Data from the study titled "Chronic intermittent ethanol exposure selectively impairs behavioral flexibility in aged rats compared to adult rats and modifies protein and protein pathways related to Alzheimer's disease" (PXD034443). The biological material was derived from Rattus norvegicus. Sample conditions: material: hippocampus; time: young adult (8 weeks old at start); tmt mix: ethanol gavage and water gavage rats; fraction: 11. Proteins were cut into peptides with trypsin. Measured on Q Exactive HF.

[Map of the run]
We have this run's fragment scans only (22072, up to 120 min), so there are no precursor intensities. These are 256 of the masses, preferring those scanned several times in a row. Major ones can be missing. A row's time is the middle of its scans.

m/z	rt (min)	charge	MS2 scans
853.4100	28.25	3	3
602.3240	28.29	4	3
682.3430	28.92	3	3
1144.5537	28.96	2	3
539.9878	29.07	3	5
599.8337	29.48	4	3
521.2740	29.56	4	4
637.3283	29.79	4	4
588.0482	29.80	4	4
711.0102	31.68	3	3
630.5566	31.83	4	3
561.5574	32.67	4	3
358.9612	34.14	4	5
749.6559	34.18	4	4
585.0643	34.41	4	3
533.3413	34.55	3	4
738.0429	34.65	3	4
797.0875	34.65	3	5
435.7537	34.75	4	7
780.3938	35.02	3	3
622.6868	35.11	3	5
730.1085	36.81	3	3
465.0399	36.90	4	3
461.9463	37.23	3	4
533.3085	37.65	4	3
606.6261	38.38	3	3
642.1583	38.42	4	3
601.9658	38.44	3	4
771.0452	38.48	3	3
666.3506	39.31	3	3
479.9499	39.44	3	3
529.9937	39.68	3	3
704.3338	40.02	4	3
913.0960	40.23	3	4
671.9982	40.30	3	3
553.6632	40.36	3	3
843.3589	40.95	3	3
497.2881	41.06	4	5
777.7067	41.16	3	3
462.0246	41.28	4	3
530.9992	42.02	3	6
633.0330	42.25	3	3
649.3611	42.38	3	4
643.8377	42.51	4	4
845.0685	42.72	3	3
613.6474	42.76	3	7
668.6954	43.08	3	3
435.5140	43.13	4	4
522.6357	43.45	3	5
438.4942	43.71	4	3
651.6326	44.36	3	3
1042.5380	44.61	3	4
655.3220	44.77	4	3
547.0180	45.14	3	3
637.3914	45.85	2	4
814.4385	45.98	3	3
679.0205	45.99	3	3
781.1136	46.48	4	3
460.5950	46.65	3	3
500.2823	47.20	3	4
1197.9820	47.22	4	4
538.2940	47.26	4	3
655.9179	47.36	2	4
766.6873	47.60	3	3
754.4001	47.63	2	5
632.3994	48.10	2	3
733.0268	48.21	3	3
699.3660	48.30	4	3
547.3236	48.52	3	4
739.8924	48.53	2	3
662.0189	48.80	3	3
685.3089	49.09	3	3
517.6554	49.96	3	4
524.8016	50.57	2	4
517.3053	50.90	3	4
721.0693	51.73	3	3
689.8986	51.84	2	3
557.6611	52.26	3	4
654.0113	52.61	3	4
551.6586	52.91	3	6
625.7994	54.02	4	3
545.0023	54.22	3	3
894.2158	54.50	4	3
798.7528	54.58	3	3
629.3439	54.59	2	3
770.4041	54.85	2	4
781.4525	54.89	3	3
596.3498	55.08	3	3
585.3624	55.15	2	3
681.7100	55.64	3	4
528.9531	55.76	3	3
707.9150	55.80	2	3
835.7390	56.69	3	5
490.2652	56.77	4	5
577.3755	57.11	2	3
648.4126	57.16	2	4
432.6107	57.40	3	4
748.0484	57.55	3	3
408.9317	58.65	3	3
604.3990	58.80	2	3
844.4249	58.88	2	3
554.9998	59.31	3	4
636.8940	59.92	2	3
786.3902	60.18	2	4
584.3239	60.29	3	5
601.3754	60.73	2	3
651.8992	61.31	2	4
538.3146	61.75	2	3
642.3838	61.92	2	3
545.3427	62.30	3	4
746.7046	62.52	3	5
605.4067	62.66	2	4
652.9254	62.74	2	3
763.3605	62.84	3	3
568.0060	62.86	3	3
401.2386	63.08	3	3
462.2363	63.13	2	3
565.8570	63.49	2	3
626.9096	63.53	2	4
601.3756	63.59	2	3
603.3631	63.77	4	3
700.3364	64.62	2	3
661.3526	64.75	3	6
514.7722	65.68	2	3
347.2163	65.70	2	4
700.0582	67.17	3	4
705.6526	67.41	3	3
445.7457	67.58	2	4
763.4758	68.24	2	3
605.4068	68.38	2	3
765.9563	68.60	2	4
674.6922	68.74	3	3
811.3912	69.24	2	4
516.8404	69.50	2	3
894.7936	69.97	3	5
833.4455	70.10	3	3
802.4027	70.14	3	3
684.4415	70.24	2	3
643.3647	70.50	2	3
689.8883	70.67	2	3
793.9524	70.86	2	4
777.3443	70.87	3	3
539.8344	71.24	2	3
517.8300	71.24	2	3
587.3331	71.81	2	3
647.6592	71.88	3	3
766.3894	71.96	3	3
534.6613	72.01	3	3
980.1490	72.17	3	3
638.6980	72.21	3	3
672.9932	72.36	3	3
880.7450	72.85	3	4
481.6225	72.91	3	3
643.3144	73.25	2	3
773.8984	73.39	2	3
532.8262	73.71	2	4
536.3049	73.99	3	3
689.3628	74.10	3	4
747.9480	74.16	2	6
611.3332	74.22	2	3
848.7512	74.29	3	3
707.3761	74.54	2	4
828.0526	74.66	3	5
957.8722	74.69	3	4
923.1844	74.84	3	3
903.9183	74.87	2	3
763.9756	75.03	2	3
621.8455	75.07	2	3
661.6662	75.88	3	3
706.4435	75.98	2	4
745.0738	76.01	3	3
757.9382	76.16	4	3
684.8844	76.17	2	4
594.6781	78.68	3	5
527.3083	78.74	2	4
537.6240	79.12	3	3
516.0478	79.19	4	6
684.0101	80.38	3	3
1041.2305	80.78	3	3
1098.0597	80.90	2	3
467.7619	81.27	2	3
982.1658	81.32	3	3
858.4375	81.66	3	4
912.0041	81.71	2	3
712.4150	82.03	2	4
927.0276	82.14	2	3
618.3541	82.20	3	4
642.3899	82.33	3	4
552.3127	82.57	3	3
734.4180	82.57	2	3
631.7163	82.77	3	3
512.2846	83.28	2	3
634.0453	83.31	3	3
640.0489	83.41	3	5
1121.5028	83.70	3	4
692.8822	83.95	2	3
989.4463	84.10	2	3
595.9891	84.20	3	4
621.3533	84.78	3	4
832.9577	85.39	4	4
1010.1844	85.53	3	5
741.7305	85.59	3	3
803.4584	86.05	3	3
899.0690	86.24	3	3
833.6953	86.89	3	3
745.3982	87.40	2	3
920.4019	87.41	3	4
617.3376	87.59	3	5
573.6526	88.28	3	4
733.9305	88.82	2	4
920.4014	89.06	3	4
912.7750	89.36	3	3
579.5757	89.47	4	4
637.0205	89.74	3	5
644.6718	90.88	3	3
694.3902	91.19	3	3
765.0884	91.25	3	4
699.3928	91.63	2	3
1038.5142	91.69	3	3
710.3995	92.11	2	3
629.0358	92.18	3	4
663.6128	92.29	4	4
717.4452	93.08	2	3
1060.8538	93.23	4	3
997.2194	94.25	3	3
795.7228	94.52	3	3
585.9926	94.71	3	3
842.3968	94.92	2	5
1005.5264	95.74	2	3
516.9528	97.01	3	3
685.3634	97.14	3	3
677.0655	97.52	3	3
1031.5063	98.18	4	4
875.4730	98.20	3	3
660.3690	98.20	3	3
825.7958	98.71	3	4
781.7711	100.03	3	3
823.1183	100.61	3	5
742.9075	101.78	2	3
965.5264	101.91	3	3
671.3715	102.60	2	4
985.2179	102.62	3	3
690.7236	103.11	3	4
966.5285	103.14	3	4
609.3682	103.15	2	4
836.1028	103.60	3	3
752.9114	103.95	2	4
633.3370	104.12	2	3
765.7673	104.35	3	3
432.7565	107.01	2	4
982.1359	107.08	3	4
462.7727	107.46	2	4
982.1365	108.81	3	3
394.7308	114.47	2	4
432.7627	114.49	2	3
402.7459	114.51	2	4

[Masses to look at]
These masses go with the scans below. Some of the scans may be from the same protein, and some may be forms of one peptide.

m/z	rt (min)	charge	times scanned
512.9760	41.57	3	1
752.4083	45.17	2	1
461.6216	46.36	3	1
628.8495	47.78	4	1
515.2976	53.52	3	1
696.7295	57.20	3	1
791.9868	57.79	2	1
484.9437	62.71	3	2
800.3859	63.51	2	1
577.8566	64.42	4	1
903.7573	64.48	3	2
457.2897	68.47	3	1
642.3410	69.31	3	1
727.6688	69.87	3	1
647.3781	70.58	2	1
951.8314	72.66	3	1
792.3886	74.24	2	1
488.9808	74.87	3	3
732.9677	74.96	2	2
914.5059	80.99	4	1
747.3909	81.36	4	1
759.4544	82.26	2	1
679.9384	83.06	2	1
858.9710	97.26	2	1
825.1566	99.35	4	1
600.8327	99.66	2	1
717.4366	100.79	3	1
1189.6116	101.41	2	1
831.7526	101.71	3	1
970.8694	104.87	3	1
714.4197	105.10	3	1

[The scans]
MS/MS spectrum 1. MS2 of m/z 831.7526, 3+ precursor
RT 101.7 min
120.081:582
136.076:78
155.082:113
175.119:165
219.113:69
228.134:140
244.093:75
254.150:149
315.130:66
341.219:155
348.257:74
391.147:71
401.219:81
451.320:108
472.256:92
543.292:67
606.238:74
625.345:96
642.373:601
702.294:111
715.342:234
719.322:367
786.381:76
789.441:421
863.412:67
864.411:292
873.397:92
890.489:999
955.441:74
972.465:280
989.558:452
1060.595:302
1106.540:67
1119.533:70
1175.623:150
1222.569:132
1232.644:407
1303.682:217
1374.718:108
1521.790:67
Interpreted peaks:
y1 175.119
y5 642.373
y6 789.441
y7 890.489
y8 989.558
y9 1060.595
y10 1175.623
y11 1232.644
y12 1303.682
y13 1374.718
y14 1521.790
b3 391.147
b5 606.238
b6 719.322
b8 873.397
b9 972.465
b10 1119.533
y5-NH3 625.345
b6-NH3 702.294
b9-NH3 955.441
internal-PG 155.082
internal-FA 219.113
internal-NI 228.134
internal-AGD 244.093
internal-PGV 254.150
internal-AAGD 315.130
internal-PGVF 401.219
internal-PGVFA 472.256
internal-PGVFAA 543.292
imm(F) 120.081
Peptide candidates: {"MMQTNIPGVFAAGDAVTFPLAWR": "99%"}
Source protein: Apoptosis-inducing factor 3 (Aifm3, D3ZF03)

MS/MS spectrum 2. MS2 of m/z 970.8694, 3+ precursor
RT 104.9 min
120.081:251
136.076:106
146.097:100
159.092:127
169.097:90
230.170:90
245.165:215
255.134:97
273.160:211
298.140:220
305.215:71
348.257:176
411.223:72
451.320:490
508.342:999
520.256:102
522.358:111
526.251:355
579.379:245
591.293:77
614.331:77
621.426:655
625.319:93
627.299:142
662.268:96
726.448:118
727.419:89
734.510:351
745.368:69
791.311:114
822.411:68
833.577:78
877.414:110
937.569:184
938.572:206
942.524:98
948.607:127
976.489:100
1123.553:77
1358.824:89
Interpreted peaks:
y1 451.320
y2 508.342
y3 621.426
y4 734.510
y5 833.577
y6 948.607
y10 1358.824
b4 520.256
b5 591.293
b9 877.414
b10 976.489
b11 1123.553
b7-H2O 745.368
internal-PA 169.097
internal-PAE 298.140
internal-PAEI 411.223
internal-PAEID 526.251
internal-PAEIDV 625.319
imm(F) 120.081
imm(Y) 136.076
imm(W) 159.092
cleaved tag 305.215
Peptide candidates: {"YVWAATAGGVFQSITPAEIDVIIGK(+304.21)": "99%"}
Source protein: Profilin-2 (Pfn2, Q9EPC6)

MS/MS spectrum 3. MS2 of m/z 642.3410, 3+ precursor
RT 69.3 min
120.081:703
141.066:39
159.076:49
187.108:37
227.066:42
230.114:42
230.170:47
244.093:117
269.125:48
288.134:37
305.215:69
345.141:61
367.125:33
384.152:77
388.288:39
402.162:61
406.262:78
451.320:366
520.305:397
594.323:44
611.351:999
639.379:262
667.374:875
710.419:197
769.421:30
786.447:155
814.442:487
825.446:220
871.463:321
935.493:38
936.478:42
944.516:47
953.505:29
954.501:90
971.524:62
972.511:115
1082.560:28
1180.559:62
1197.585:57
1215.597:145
Interpreted peaks:
y1 451.320
y2 611.351
y3 710.419
y4 825.446
y5 953.505
b1 406.262
b2 520.305
b3 667.374
b4 814.442
b5 871.463
b6 972.511
b8 1215.597
y2-NH3 594.323
y5-H2O 935.493
y5-NH3 936.478
b6-H2O 954.501
b7-H2O 1082.560
b8-H2O 1197.585
a3 639.379
a4 786.447
a6 944.516
internal-GT-H2O 141.066
internal-GT 159.076
internal-TQ 230.114
internal-QD 244.093
internal-TQD 345.141
internal-GTQD 402.162
imm(F) 120.081
cleaved tag 305.215
Peptide candidates: {"(+304.21)-TNFFGTQDVC(+57.02)K(+304.21)": "99%"}
Source protein: Carbonyl reductase [NADPH] 1 (Cbr1, P47727)

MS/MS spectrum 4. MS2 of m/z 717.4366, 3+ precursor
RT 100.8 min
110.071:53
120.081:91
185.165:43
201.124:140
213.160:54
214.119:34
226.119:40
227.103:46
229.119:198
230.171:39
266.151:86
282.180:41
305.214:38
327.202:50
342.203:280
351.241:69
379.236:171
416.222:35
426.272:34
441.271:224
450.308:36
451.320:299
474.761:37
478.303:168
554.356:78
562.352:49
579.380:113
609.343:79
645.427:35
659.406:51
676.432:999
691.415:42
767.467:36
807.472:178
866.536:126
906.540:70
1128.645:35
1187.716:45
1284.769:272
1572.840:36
Interpreted peaks:
y1 451.320
y2 579.380
y3 676.432
y4 807.472
y5 906.540
y8 1187.716
y9 1284.769
b2 229.119
b3 342.203
b4 441.271
b5 554.356
b7 767.467
b8 866.536
y2-NH3 562.352
y3-NH3 659.406
a2 201.124
internal-IV-CO 185.165
internal-IV 213.160
internal-VN 214.119
internal-PQ 226.119
internal-PPA 266.151
internal-PAI 282.180
internal-IVN 327.202
internal-PPAI 379.236
internal-VIVN 426.272
internal-PPAIV 478.303
internal-PPAIVM 609.343
cleaved tag 305.214
Peptide candidates: {"DIIVIVNVPPAIVMPQK(+304.21)": "99%"}
Source protein: Neural cell adhesion molecule 2 (Ncam2, Q6RKB3)

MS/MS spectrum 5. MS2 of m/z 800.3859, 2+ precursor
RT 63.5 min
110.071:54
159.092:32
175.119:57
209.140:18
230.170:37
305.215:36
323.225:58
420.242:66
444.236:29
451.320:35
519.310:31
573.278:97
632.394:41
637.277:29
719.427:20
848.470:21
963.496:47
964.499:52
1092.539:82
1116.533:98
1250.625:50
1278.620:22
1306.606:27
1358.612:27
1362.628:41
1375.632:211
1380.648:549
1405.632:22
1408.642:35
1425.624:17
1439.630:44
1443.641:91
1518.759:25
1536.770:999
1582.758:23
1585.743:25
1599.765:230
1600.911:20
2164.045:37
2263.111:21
Interpreted peaks:
y1 175.119
y4 637.277
b1 420.242
b2 519.310
b3 632.394
b4 719.427
b5 848.470
b6 963.496
b7 1092.539
b8 1278.620
y3-CH4SO 444.236
y4-CH4SO 573.278
y9-CH4SO 1116.533
a8 1250.625
precursor 1599.765
imm(W) 159.092
cleaved tag 305.215
b6 iso1 964.499
Peptide candidates: {"(+304.21)-DVLSEDEWM(+15.99)R": "90%"}
Source protein: Secretogranin-2 (Scg2, P10362)

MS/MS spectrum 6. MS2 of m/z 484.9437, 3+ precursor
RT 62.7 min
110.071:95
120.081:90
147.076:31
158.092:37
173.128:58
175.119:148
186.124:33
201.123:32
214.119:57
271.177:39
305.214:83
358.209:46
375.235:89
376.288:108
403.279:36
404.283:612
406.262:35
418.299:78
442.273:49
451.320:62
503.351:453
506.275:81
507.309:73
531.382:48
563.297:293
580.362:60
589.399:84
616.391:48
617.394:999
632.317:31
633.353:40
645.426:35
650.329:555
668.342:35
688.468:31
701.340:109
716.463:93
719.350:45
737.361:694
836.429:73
Interpreted peaks:
y1 175.119
y3 375.235
y4 506.275
y5 563.297
y6 650.329
y7 737.361
y8 836.429
b1 404.283
b2 503.351
b3 617.394
b4 716.463
y1-NH3 158.092
y2-NH3 271.177
y3-NH3 358.209
y6-H2O 632.317
y7-H2O 719.350
a1 376.288
a3 589.399
a4 688.468
internal-SL-CO 173.128
internal-VN-CO 186.124
internal-SL 201.123
internal-VN 214.119
cleaved tag 305.214
Peptide candidates: {"(+304.21)-VVNVSSGMSLR": "99%"}
Source protein: a variant or close relative of Carbonyl reductase [NADPH] 1 (Cbr1, P47727)

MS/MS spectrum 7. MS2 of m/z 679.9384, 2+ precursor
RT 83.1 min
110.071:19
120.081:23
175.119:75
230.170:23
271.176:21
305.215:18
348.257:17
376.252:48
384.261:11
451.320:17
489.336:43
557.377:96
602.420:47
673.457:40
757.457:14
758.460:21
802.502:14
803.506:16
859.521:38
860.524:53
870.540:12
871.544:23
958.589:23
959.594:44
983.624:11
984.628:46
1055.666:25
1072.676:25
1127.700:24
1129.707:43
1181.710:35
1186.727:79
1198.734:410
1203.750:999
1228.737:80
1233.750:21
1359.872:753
Interpreted peaks:
y1 175.119
y5 557.377
y7 757.457
y8 870.540
y9 983.624
b1 376.252
b2 489.336
b3 602.420
b4 673.457
b5 802.502
b6 859.521
b7 958.589
y2-NH3 271.176
y3-NH3 384.261
a1 348.257
cleaved tag 305.215
Peptide candidates: {"(+304.21)-ALLAEGVILR": "99%"}
Source protein: Small ribosomal subunit protein mS23 (Mrps23, D3ZIN7)

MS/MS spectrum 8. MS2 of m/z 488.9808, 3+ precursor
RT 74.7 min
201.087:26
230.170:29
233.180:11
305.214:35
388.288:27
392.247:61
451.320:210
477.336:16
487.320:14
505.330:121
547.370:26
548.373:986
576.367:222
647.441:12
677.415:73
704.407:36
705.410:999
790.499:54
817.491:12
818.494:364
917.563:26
Interpreted peaks:
y1 451.320
y2 548.373
y3 647.441
b1 392.247
b2 505.330
b3 576.367
b4 705.410
b5 818.494
b6 917.563
b2-H2O 487.320
a2 477.336
a4 677.415
a5 790.499
internal-AE 201.087
cleaved tag 305.214
Peptide candidates: {"(+304.21)-SIAELVPK(+304.21)": "99%"}
Source protein: ATPase H+ transporting V0 subunit D1 (Atp6v0d1, F7FFW7)

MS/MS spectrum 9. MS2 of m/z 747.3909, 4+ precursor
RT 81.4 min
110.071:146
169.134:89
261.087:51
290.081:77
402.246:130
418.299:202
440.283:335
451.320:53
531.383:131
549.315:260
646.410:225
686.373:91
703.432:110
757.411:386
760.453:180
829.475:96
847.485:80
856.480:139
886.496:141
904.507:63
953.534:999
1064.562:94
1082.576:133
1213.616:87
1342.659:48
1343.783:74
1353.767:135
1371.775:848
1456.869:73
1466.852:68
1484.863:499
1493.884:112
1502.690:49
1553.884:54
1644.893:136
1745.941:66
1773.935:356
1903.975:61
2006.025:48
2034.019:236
Interpreted peaks: nothing assigned
Peptide candidates: unknown

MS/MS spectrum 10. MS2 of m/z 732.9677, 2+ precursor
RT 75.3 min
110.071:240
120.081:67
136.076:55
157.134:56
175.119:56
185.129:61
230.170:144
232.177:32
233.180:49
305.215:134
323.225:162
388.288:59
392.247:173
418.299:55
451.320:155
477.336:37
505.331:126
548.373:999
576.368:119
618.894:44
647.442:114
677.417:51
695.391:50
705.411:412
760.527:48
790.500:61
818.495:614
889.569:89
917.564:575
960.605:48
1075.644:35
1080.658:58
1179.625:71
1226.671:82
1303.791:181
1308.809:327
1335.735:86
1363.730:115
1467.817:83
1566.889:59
Same neutral mass as scan 8, in a different charge state. The peaks in common include scan 8's b2, b3, b4, b5, b6, y1, y2 and y3.
Interpreted peaks:
y1 451.320
y2 548.373
y3 647.442
y4 760.527
y5 889.569
y6 960.605
b1 392.247
b2 505.331
b3 576.368
b4 705.411
b5 818.495
b6 917.564
a2 477.336
a4 677.417
a5 790.500
internal-IA-CO 157.134
internal-IA 185.129
cleaved tag 305.215
Peptide candidates: {"(+304.21)-SIAELVPK(+304.21)": "99%"}
Source protein: ATPase H+ transporting V0 subunit D1 (Atp6v0d1, F7FFW7)

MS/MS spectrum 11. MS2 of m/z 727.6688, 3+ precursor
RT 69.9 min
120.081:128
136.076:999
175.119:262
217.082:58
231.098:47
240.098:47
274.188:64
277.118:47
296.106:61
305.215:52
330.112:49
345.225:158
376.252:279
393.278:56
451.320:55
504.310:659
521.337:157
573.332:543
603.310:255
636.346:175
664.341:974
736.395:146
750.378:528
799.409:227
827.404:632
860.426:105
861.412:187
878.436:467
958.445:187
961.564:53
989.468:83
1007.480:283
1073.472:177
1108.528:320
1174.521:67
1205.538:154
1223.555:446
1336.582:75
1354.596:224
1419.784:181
Interpreted peaks:
y1 175.119
y2 274.188
y3 345.225
y5 603.310
y6 750.378
y7 878.436
y8 1007.480
y9 1108.528
y10 1223.555
y11 1354.596
b1 376.252
b2 504.310
b3 664.341
b4 827.404
b5 958.445
b6 1073.472
b7 1174.521
y7-H2O 860.426
y7-NH3 861.412
y8-H2O 989.468
y10-H2O 1205.538
y11-H2O 1336.582
a3 636.346
a4 799.409
internal-DT 217.082
internal-TE 231.098
internal-FE 277.118
imm(F) 120.081
imm(Y) 136.076
cleaved tag 305.215
Peptide candidates: {"(+304.21)-AQC(+57.02)YMDTEQFEEAVR": "99%"}
Source protein: DnaJ homolog subfamily C member 7 (Dnajc7, A0A0G2K435)

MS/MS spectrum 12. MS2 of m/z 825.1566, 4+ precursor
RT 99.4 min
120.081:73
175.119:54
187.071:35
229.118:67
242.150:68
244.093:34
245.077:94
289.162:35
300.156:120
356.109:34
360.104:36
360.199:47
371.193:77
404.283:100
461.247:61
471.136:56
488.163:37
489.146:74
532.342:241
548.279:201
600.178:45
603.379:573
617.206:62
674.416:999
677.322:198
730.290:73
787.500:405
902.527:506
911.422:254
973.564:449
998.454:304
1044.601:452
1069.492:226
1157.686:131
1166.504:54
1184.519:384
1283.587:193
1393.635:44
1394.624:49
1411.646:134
Interpreted peaks:
y1 175.119
y2 289.162
y3 360.199
y4 461.247
y5 548.279
y6 677.322
y8 911.422
y9 998.454
y10 1069.492
y11 1184.519
y12 1283.587
y13 1411.646
b1 404.283
b2 532.342
b3 603.379
b4 674.416
b5 787.500
b6 902.527
b7 973.564
b8 1044.601
b9 1157.686
y11-H2O 1166.504
y13-H2O 1393.635
y13-NH3 1394.624
internal-DA 187.071
internal-LD 229.118
internal-LQ 242.150
internal-QD 244.093
internal-DE 245.077
internal-ALD 300.156
internal-DED 360.104
internal-EIQ 371.193
internal-QDED 488.163
internal-DEDE 489.146
imm(F) 120.081
Peptide candidates: {"(+304.21)-VQAALDAALQDEDEIQVDASSFESTANR": "99%"}
Source protein: Kinesin-like protein (Kif3b, A0ABK0LAF7)

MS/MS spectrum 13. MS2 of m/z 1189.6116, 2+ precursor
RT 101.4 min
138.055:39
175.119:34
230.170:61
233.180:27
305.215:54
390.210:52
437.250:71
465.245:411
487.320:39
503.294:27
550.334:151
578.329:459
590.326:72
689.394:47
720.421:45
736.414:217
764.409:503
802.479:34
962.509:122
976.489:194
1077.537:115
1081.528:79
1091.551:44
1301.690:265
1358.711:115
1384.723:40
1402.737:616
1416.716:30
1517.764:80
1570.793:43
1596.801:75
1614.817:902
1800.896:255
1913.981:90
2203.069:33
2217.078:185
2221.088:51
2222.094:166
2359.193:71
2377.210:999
Interpreted peaks:
y1 175.119
y4 390.210
y5 503.294
y6 590.326
y7 689.394
y8 802.479
y9 962.509
y10 1091.551
y12 1301.690
y13 1402.737
y14 1517.764
y15 1614.817
y16 1800.896
y17 1913.981
b1 465.245
b2 578.329
b3 764.409
b5 976.489
b6 1077.537
b9 1416.716
y13-H2O 1384.723
y15-H2O 1596.801
a1 437.250
a2 550.334
a3 736.414
cleaved tag 305.215
Peptide candidates: {"(+304.21)-C(+57.02)IWPDTPLEC(+57.02)IVSLGTGR": "99%"}
Source protein: Calcium-independent phospholipase A2-gamma (Pnpla8, D3ZRC4)

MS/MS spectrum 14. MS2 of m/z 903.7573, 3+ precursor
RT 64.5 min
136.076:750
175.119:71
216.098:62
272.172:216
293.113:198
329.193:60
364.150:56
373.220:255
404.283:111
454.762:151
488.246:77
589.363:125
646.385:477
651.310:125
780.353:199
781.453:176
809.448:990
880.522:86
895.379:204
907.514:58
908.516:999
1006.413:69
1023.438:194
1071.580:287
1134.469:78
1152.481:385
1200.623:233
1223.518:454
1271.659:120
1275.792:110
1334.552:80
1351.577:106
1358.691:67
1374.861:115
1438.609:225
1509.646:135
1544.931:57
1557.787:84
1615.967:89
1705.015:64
Interpreted peaks:
y1 175.119
y2 272.172
y3 373.220
y4 488.246
y5 651.310
y6 780.353
y7 895.379
y8 1023.438
y9 1152.481
y10 1223.518
y11 1351.577
y12 1438.609
y13 1509.646
b1 404.283
b3 589.363
b4 646.385
b5 809.448
b6 908.516
b7 1071.580
b8 1200.623
b9 1271.659
b10 1358.691
b12 1557.787
y8-NH3 1006.413
y9-H2O 1134.469
y11-NH3 1334.552
a5 781.453
a6 880.522
internal-SQ 216.098
internal-YE 293.113
internal-YEA 364.150
imm(Y) 136.076
Peptide candidates: {"(+304.21)-VGQGYVYEASQAEQDEYDTPR": "99%"}
Source protein: Breast cancer anti-estrogen resistance protein 1 (Bcar1, Q63767)

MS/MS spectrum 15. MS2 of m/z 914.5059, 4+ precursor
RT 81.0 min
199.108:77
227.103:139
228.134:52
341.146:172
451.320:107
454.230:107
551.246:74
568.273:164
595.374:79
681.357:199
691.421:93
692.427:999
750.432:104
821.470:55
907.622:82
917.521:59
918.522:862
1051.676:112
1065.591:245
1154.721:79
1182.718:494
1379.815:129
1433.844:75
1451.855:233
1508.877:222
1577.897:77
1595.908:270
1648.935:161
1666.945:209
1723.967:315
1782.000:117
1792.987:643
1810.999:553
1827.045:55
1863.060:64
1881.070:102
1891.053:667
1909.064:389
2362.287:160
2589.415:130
Interpreted peaks:
y1 451.320
y3 595.374
y4 692.427
y5 821.470
y6 918.522
y7 1065.591
b3 907.622
b5 1051.676
b6 1182.718
b9 1451.855
b10 1508.877
b11 1595.908
b12 1666.945
b13 1723.967
b14 1810.999
b9-H2O 1433.844
b11-H2O 1577.897
b12-H2O 1648.935
b14-H2O 1792.987
a6 1154.721
internal-PT 199.108
internal-PE 227.103
internal-NL 228.134
internal-PEN 341.146
internal-PENL 454.230
internal-PENLN 568.273
internal-PENLNL 681.357
Peptide candidates: {"(+304.21)-K(+304.21)AVGSMPTAGSAGSVPENLNLFPEPGSK(+304.21)": "99%"}
Source protein: Small ArfGAP2 (Smap2, A0A8J8XM71)

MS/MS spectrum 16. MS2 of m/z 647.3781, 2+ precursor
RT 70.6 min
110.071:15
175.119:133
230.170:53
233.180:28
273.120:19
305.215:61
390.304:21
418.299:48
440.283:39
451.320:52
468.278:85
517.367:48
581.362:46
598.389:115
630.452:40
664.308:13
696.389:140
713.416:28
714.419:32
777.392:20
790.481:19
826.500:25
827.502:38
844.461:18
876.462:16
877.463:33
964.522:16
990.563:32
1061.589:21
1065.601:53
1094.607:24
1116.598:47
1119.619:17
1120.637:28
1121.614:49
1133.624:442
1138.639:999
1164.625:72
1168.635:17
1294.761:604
Interpreted peaks:
y1 175.119
y5 664.308
y6 777.392
y7 876.462
b1 418.299
b2 517.367
b3 630.452
b4 790.481
y2-NH3 273.120
a1 390.304
cleaved tag 305.215
Peptide candidates: {"(+304.21)-IVLC(+57.02)TLDR": "90%"}
Source protein: Apoptosis-inducing factor 3 (Aifm3, D3ZF03)

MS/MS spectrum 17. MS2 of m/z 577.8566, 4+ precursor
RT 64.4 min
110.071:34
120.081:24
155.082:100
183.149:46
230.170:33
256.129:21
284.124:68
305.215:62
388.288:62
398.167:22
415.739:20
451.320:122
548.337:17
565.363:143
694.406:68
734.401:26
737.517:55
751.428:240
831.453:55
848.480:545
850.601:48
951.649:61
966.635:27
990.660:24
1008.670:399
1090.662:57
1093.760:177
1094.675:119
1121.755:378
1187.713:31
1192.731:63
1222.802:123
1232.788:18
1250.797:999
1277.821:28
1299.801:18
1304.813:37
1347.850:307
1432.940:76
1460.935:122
Interpreted peaks:
y1 451.320
y2 565.363
y3 694.406
y4 751.428
y5 848.480
b1 737.517
b2 850.601
b3 951.649
b4 1008.670
b5 1121.755
b6 1250.797
b7 1347.850
b8 1460.935
y2-NH3 548.337
y4-NH3 734.401
y5-NH3 831.453
y5-H2O²⁺ 415.739
b4-H2O 990.660
b6-H2O 1232.788
a5 1093.760
a6 1222.802
a8 1432.940
internal-PG 155.082
internal-PGE 284.124
internal-PGEN 398.167
cleaved tag 305.215
Peptide candidates: {"(+304.21)-K(+304.21)ITGIEPLPGENK(+304.21)": "99%"}
Source protein: WD repeat-containing protein 44 (Wdr44, Q9R037)

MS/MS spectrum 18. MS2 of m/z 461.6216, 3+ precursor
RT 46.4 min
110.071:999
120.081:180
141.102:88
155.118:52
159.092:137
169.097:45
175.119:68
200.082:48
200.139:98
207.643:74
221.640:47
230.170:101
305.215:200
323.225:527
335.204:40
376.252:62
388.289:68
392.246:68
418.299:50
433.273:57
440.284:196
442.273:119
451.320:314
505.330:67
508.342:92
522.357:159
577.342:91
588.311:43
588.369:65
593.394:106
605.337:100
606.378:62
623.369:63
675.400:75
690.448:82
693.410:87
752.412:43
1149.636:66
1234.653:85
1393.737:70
Interpreted peaks:
y1 451.320
y2 522.357
y3 593.394
y4 690.448
b1 392.246
b2 505.330
b3 606.378
b4 693.410
b3-H2O 588.369
b4-H2O 675.400
cleaved tag 305.215
Peptide candidates: {"(+304.21)-SLTSPAAK(+304.21)": "99%"}
Source protein: Tether containing UBX domain for GLUT4 (Aspscr1, A6HLH6)

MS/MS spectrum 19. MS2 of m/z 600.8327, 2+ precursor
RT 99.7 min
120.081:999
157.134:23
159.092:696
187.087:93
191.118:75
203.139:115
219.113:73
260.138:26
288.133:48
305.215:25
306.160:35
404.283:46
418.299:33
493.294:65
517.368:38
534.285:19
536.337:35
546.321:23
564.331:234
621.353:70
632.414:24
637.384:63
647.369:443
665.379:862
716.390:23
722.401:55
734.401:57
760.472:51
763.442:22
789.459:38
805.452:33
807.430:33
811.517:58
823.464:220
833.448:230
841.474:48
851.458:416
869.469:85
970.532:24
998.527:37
Interpreted peaks:
y2 203.139
b2 493.294
b3 564.331
b4 665.379
b5 851.458
b6 998.527
b3-H2O 546.321
b4-H2O 647.369
b5-H2O 833.448
a3 536.337
a4 637.384
a5 823.464
a6 970.532
internal-FA-CO 191.118
internal-FA 219.113
internal-TW-CO 260.138
internal-TW 288.133
imm(F) 120.081
imm(W) 159.092
cleaved tag 305.215
Peptide candidates: {"(+304.21)-TSATWFAL": "98%"}
Source protein: Sodium/potassium-transporting ATPase subunit alpha-1 (Atp1a1, P06685)

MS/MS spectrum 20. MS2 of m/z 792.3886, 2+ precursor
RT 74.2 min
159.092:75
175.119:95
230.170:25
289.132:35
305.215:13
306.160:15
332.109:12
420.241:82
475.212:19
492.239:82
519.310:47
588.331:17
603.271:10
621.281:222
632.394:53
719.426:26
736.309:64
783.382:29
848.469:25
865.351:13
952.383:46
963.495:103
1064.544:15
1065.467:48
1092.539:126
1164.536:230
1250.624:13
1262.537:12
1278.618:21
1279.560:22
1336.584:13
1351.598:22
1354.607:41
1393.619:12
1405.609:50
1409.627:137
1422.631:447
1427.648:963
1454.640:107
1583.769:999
Compared with scan 5, the neutral mass is about 15.99 Da lighter. The peaks in common include scan 5's b2, b3, b4, b5, b6, b7, b8 and y1. Moved by the same mass: that scan's y4 to 621.281.
Interpreted peaks:
y1 175.119
y2 306.160
y3 492.239
y4 621.281
y5 736.309
y6 865.351
y7 952.383
y8 1065.467
y9 1164.536
b1 420.241
b2 519.310
b3 632.394
b4 719.426
b5 848.469
b6 963.495
b7 1092.539
b8 1278.618
y2-NH3 289.132
y3-NH3 475.212
y4-H2O 603.271
a7 1064.544
a8 1250.624
precursor-H2O²⁺ 783.382
precursor 1583.769
internal-SED 332.109
imm(W) 159.092
cleaved tag 305.215
Peptide candidates: {"(+304.21)-DVLSEDEWMR": "99%"}
Source protein: Secretogranin-2 (Scg2, P10362)

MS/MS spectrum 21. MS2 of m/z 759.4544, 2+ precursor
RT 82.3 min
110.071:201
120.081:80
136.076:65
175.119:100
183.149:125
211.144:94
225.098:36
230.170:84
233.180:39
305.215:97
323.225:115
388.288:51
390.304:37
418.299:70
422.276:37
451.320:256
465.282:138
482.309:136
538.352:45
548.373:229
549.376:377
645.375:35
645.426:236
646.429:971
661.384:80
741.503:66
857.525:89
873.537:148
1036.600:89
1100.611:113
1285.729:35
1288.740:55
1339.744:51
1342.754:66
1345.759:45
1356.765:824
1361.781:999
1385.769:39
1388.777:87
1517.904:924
Interpreted peaks:
y1 175.119
y4 482.309
y5 645.375
y7 857.525
y9 1100.611
b1 418.299
b3 661.384
b5 873.537
b6 1036.600
y4-NH3 465.282
a1 390.304
precursor 1517.904
imm(Y) 136.076
cleaved tag 305.215
Peptide candidates: {"(+304.21)-LNEVLYPPLR": "90%"}
Source protein: 1-phosphatidylinositol 4,5-bisphosphate phosphodiesterase beta-3 (Plcb3, Q99JE6)

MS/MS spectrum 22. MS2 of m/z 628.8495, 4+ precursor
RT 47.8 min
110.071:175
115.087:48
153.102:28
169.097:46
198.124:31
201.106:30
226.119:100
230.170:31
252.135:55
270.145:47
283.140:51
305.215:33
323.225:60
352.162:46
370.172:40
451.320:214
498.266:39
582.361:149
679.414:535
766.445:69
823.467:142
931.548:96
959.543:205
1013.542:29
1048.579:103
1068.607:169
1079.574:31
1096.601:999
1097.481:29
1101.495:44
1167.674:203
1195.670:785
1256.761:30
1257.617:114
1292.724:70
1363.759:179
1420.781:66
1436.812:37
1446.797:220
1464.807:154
Interpreted peaks:
y1 451.320
y2 582.361
y3 679.414
y4 766.445
y5 823.467
y7 1048.579
b7 959.543
b8 1096.601
b9 1195.670
b10 1292.724
b11 1363.759
b12 1464.807
b8-NH3 1079.574
b12-H2O 1446.797
a7 931.548
a8 1068.607
a9 1167.674
a12 1436.812
internal-PA 169.097
internal-PQ-CO 198.124
internal-PQ 226.119
internal-PAT-H2O 252.135
internal-PAT 270.145
internal-PQG 283.140
internal-PQGS 370.172
imm(H) 110.071
cleaved tag 305.215
Peptide candidates: {"(+304.21)-RGPGMGVHVPATPQGSPMK(+304.21)": "99%"}
Source protein: Tubulin-specific chaperone cofactor E-like protein (Tbcel, Q5PQJ7)

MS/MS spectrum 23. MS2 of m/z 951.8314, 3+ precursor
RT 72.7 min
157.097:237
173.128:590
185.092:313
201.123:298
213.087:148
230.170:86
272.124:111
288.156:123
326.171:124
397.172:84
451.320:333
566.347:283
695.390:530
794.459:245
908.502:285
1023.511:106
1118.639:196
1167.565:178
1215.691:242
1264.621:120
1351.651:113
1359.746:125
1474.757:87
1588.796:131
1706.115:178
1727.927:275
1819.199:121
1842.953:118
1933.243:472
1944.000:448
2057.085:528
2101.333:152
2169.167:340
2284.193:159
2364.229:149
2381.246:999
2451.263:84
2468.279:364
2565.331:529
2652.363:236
Interpreted peaks:
y1 451.320
y2 566.347
y3 695.390
y4 794.459
y5 908.502
y7 1118.639
y8 1215.691
y10 1359.746
y13 1727.927
y14 1842.953
y15 1944.000
y16 2057.085
b2 201.123
b3 288.156
y19-H2O 2364.229
y20-H2O 2451.263
a2 173.128
internal-SP-CO 157.097
internal-SP 185.092
internal-PD 213.087
internal-SPS 272.124
internal-PDI 326.171
internal-PSPD 397.172
Peptide candidates: {"SISPSPDILTDRPDSGPPLNVEDK(+304.21)": "99%"}
Source protein: Calcium-independent phospholipase A2-gamma (Pnpla8, D3ZRC4)

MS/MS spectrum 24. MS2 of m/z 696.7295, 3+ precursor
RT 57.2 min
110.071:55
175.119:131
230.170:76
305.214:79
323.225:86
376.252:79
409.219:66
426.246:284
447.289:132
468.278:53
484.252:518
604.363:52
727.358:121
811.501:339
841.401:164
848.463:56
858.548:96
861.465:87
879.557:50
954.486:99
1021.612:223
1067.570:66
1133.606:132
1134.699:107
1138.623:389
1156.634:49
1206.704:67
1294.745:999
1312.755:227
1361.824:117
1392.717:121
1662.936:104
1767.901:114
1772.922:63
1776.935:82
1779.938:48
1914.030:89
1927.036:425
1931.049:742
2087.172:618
Interpreted peaks:
y1 175.119
y4 426.246
y5 858.548
y6 1021.612
y7 1134.699
y9 1361.824
b1 468.278
b4 727.358
b5 841.401
b6 954.486
b7 1067.570
b9 1662.936
y4-NH3 409.219
cleaved tag 305.214
Peptide candidates: {"(+304.21)-YSGDNLIYK(+304.21)PPGR": "99%"}
Source protein: Endoplasmic reticulum resident protein 44 (Erp44, A6KJF6)

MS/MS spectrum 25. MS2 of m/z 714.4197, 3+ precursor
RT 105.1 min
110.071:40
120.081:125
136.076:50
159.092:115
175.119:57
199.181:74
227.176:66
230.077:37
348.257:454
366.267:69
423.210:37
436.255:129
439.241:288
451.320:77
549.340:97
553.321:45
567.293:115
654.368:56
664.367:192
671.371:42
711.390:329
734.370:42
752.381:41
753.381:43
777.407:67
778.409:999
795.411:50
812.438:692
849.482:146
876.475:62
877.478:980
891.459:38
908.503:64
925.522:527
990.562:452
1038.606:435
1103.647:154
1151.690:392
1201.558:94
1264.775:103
Interpreted peaks:
y1 175.119
y4 553.321
y5 654.368
y6 711.390
y7 812.438
y8 925.522
y9 1038.606
y10 1151.690
y11 1264.775
b1 436.255
b2 549.340
b3 664.367
b4 778.409
b5 877.478
b6 990.562
b7 1103.647
y3-NH3 423.210
y7-NH3 795.411
y8-NH3 908.503
a5 849.482
internal-IL-CO 199.181
internal-IL 227.176
internal-DN 230.077
imm(H) 110.071
Peptide candidates: {"(+304.21)-MIDNVILLITGTLHQR": "99%"}
Source protein: ATPase H+ transporting V0 subunit D1 (Atp6v0d1, F7FFW7)

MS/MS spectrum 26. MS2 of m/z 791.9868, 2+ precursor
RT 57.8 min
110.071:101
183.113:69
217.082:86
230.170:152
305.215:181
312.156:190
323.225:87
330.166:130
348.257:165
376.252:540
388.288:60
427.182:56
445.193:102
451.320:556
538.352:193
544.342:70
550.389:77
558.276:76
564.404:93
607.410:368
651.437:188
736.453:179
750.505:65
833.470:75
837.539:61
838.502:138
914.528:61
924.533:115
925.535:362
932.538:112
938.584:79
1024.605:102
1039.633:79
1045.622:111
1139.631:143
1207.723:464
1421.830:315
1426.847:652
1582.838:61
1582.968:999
Interpreted peaks:
y1 451.320
y2 538.352
y3 651.437
y4 750.505
y5 837.539
y6 938.584
y7 1039.633
y9 1207.723
b1 376.252
b3 544.342
b6 833.470
b7 932.538
b8 1045.622
b7-H2O 914.528
a1 348.257
precursor 1582.968
cleaved tag 305.215
Peptide candidates: {"(+304.21)-APATTSVLSK(+304.21)": "99%"}
Source protein: Myocardin related transcription factor A (Mrtfa, A0A0G2JXC5)

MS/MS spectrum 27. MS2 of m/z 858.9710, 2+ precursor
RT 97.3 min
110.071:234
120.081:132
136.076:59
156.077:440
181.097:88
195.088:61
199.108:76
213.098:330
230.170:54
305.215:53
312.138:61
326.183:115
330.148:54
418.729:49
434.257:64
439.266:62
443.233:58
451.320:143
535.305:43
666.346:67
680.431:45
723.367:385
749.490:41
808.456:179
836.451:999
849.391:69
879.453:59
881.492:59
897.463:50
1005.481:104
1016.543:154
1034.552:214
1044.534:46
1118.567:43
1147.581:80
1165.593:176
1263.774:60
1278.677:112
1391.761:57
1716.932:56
Interpreted peaks:
y1 156.077
y2 213.098
y3 326.183
y4 439.266
y8 881.492
b1 434.257
b2 535.305
b3 666.346
b4 723.367
b5 836.451
b7 1034.552
b8 1165.593
b9 1278.677
b10 1391.761
y2-H2O 195.088
b7-H2O 1016.543
b8-H2O 1147.581
a5 808.456
precursor 1716.932
internal-PT-H2O 181.097
internal-PT 199.108
internal-PTM-H2O 312.138
internal-PTM 330.148
internal-IPTM 443.233
imm(H) 110.071
cleaved tag 305.215
Peptide candidates: {"(+304.21)-ETMGIPTMILLGH": "99%"}
Source protein: (Lyso)-N-acylphosphatidylethanolamine lipase (Abhd4, A0A8I6ADA8)

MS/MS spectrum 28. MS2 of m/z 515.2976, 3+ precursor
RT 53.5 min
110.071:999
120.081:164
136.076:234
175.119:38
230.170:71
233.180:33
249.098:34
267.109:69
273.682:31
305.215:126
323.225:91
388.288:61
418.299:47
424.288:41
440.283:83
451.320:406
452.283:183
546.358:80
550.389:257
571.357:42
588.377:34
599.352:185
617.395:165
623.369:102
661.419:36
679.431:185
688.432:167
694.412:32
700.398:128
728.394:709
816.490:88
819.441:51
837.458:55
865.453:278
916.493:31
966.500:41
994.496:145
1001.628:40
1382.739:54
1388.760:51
Interpreted peaks:
y1 451.320
y2 550.389
y3 679.431
y4 816.490
b1 452.283
b2 599.352
b3 728.394
b4 865.453
b5 994.496
y3-H2O 661.419
a1 424.288
a2 571.357
a3 700.398
a4 837.458
a5 966.500
internal-EH-H2O 249.098
internal-EH 267.109
imm(H) 110.071
imm(F) 120.081
cleaved tag 305.215
Peptide candidates: {"(+304.21)-FFEHEVK(+304.21)": "99%"}
Source protein: ATPase H+ transporting V0 subunit D1 (Atp6v0d1, F7FFW7)

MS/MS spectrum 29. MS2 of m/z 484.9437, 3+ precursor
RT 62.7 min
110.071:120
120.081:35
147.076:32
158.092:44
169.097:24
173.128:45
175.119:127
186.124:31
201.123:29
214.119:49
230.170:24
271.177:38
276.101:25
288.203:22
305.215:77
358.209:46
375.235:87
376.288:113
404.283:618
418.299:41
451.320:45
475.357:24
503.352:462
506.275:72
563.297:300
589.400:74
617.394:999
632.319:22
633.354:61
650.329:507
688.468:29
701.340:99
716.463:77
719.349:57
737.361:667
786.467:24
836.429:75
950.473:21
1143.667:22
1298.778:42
Same precursor as scan 6 and at about the same time. Shared peaks include that scan's b4, y1, y3, y4, y5, y6, y7 and y8.
Interpreted peaks:
y1 175.119
y2 288.203
y3 375.235
y4 506.275
y5 563.297
y6 650.329
y7 737.361
y8 836.429
y9 950.473
b1 404.283
b2 503.352
b3 617.394
b4 716.463
y1-NH3 158.092
y2-NH3 271.177
y3-NH3 358.209
y6-H2O 632.319
y7-H2O 719.349
b5-NH3 786.467
a1 376.288
a2 475.357
a3 589.400
a4 688.468
internal-SL-CO 173.128
internal-VN-CO 186.124
internal-SL 201.123
internal-VN 214.119
internal-SGM 276.101
cleaved tag 305.215
Peptide candidates: {"(+304.21)-VVNVSSGMSLR": "99%"}
Source protein: a variant or close relative of Carbonyl reductase [NADPH] 1 (Cbr1, P47727)

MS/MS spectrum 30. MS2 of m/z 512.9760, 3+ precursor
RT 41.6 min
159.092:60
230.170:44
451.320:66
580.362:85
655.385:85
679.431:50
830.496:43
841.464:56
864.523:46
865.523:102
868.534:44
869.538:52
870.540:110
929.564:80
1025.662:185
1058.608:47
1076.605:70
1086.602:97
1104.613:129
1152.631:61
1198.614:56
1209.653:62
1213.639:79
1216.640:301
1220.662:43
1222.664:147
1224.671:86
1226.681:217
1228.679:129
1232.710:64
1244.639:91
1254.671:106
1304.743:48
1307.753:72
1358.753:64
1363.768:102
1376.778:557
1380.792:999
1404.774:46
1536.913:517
Interpreted peaks:
y1 451.320
y2 580.362
y3 679.431
y7 1076.605
b7 1086.602
b4-NH3 655.385
b5-NH3 841.464
a7 1058.608
precursor 1536.913
imm(W) 159.092
Peptide candidates: {"(+304.21)-RPGGWVEK(+304.21)": "90%"}
Source protein: Sodium/potassium-transporting ATPase subunit alpha-1 (Atp1a1, P06685)

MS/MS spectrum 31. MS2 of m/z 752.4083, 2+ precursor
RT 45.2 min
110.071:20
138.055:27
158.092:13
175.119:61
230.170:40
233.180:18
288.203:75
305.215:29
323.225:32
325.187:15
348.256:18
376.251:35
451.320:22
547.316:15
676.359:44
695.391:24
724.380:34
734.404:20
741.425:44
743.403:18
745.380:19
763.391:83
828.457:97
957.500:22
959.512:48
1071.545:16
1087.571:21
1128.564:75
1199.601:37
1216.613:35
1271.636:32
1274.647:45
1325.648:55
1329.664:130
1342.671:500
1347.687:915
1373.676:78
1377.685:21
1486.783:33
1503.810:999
Interpreted peaks:
y1 175.119
y2 288.203
y6 741.425
y7 828.457
y8 957.500
y9 1071.545
y10 1128.564
b1 376.251
b3 547.316
b4 676.359
b5 763.391
b7 959.512
b8 1087.571
b9 1216.613
y1-NH3 158.092
b5-H2O 745.380
a1 348.256
precursor-H2O²⁺ 743.403
precursor 1503.810
internal-PVQ 325.187
cleaved tag 305.215
Peptide candidates: {"(+304.21)-AGNESPVQELR": "99%"}
Source protein: WD repeat-containing protein 44 (Wdr44, Q9R037)

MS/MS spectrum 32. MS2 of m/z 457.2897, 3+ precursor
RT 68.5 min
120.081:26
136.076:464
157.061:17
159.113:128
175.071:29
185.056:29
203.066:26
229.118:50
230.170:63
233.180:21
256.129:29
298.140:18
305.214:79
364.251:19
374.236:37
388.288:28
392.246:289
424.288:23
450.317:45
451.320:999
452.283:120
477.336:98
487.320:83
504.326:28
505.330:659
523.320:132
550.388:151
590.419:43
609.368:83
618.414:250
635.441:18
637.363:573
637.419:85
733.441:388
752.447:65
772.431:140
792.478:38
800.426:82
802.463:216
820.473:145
Interpreted peaks:
y1 451.320
y2 550.388
y3 637.419
y4 752.447
b1 392.246
b2 505.330
b3 618.414
b4 733.441
b5 820.473
b2-H2O 487.320
b5-H2O 802.463
a1 364.251
a2 477.336
a3 590.419
a5 792.478
internal-DS-CO 175.071
internal-DS-H2O 185.056
internal-DS 203.066
internal-LD 229.118
cleaved tag 305.214
Peptide candidates: {"(+304.21)-SLLDSVK(+304.21)": "99%"}
Source protein: Focal adhesion kinase 1 (Ptk2, O35346)

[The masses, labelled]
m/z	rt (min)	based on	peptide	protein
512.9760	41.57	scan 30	(+304.21)-RPGGWVEK(+304.21)	Atp1a1
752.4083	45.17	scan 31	(+304.21)-AGNESPVQELR	Wdr44
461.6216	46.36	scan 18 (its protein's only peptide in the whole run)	(+304.21)-SLTSPAAK(+304.21)	Aspscr1 (rests on one peptide)
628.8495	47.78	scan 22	(+304.21)-RGPGMGVHVPATPQGSPMK(+304.21)	Tbcel
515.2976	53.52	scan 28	(+304.21)-FFEHEVK(+304.21)	Atp6v0d1
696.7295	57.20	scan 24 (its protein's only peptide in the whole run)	(+304.21)-YSGDNLIYK(+304.21)PPGR	Erp44 (rests on one peptide)
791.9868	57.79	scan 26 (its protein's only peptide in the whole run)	(+304.21)-APATTSVLSK(+304.21)	Mrtfa (rests on one peptide)
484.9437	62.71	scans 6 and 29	(+304.21)-VVNVSSGMSLR	a variant or close relative of Cbr1
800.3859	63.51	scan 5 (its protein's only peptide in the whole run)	(+304.21)-DVLSEDEWM(+15.99)R	Scg2 (rests on one peptide)
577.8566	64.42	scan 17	(+304.21)-K(+304.21)ITGIEPLPGENK(+304.21)	Wdr44
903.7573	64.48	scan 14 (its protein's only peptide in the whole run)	(+304.21)-VGQGYVYEASQAEQDEYDTPR	Bcar1 (rests on one peptide)
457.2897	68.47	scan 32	(+304.21)-SLLDSVK(+304.21)	Ptk2
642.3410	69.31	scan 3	(+304.21)-TNFFGTQDVC(+57.02)K(+304.21)	Cbr1
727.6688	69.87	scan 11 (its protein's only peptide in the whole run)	(+304.21)-AQC(+57.02)YMDTEQFEEAVR	Dnajc7 (rests on one peptide)
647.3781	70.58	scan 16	(+304.21)-IVLC(+57.02)TLDR	Aifm3
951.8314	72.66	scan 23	SISPSPDILTDRPDSGPPLNVEDK(+304.21)	Pnpla8
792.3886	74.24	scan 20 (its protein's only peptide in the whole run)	(+304.21)-DVLSEDEWMR	Scg2 (rests on one peptide)
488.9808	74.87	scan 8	(+304.21)-SIAELVPK(+304.21)	Atp6v0d1
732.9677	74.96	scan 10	(+304.21)-SIAELVPK(+304.21)	Atp6v0d1
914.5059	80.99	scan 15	(+304.21)-K(+304.21)AVGSMPTAGSAGSVPENLNLFPEPGSK(+304.21)	Smap2
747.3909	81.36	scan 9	unknown	-
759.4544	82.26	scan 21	(+304.21)-LNEVLYPPLR	Plcb3
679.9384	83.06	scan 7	(+304.21)-ALLAEGVILR	Mrps23
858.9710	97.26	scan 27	(+304.21)-ETMGIPTMILLGH	Abhd4
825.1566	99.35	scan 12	(+304.21)-VQAALDAALQDEDEIQVDASSFESTANR	Kif3b
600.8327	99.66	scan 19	(+304.21)-TSATWFAL	Atp1a1
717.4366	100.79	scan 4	DIIVIVNVPPAIVMPQK(+304.21)	Ncam2
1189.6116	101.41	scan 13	(+304.21)-C(+57.02)IWPDTPLEC(+57.02)IVSLGTGR	Pnpla8
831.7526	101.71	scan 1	MMQTNIPGVFAAGDAVTFPLAWR	Aifm3
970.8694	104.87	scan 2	YVWAATAGGVFQSITPAEIDVIIGK(+304.21)	Pfn2
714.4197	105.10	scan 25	(+304.21)-MIDNVILLITGTLHQR	Atp6v0d1

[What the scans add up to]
- Scans 1 and 16: 2 peptides of Apoptosis-inducing factor 3 (Aifm3, D3ZF03). These scans cover residues 221-228 and 453-475 of its 604 residues.
- Scans 3, 6 and 29: 2 peptides of Carbonyl reductase [NADPH] 1 (Cbr1, P47727) or of its close relatives.
- Scans 8, 10, 25 and 28: 3 peptides of ATPase H+ transporting V0 subunit D1 (Atp6v0d1, F7FFW7). These scans cover residues 167-190 and 356-362 of its 413 residues.
- Scans 13 and 23: 2 peptides of Calcium-independent phospholipase A2-gamma (Pnpla8, D3ZRC4). These scans cover residues 239-262 and 639-656 of its 776 residues.
- Scans 17 and 31: 2 peptides of WD repeat-containing protein 44 (Wdr44, Q9R037). These scans cover residues 36-46 and 739-751 of its 908 residues.
- Scans 19 and 30: 2 peptides of Sodium/potassium-transporting ATPase subunit alpha-1 (Atp1a1, P06685). These scans cover residues 414-421 and 1012-1019 of its 1023 residues.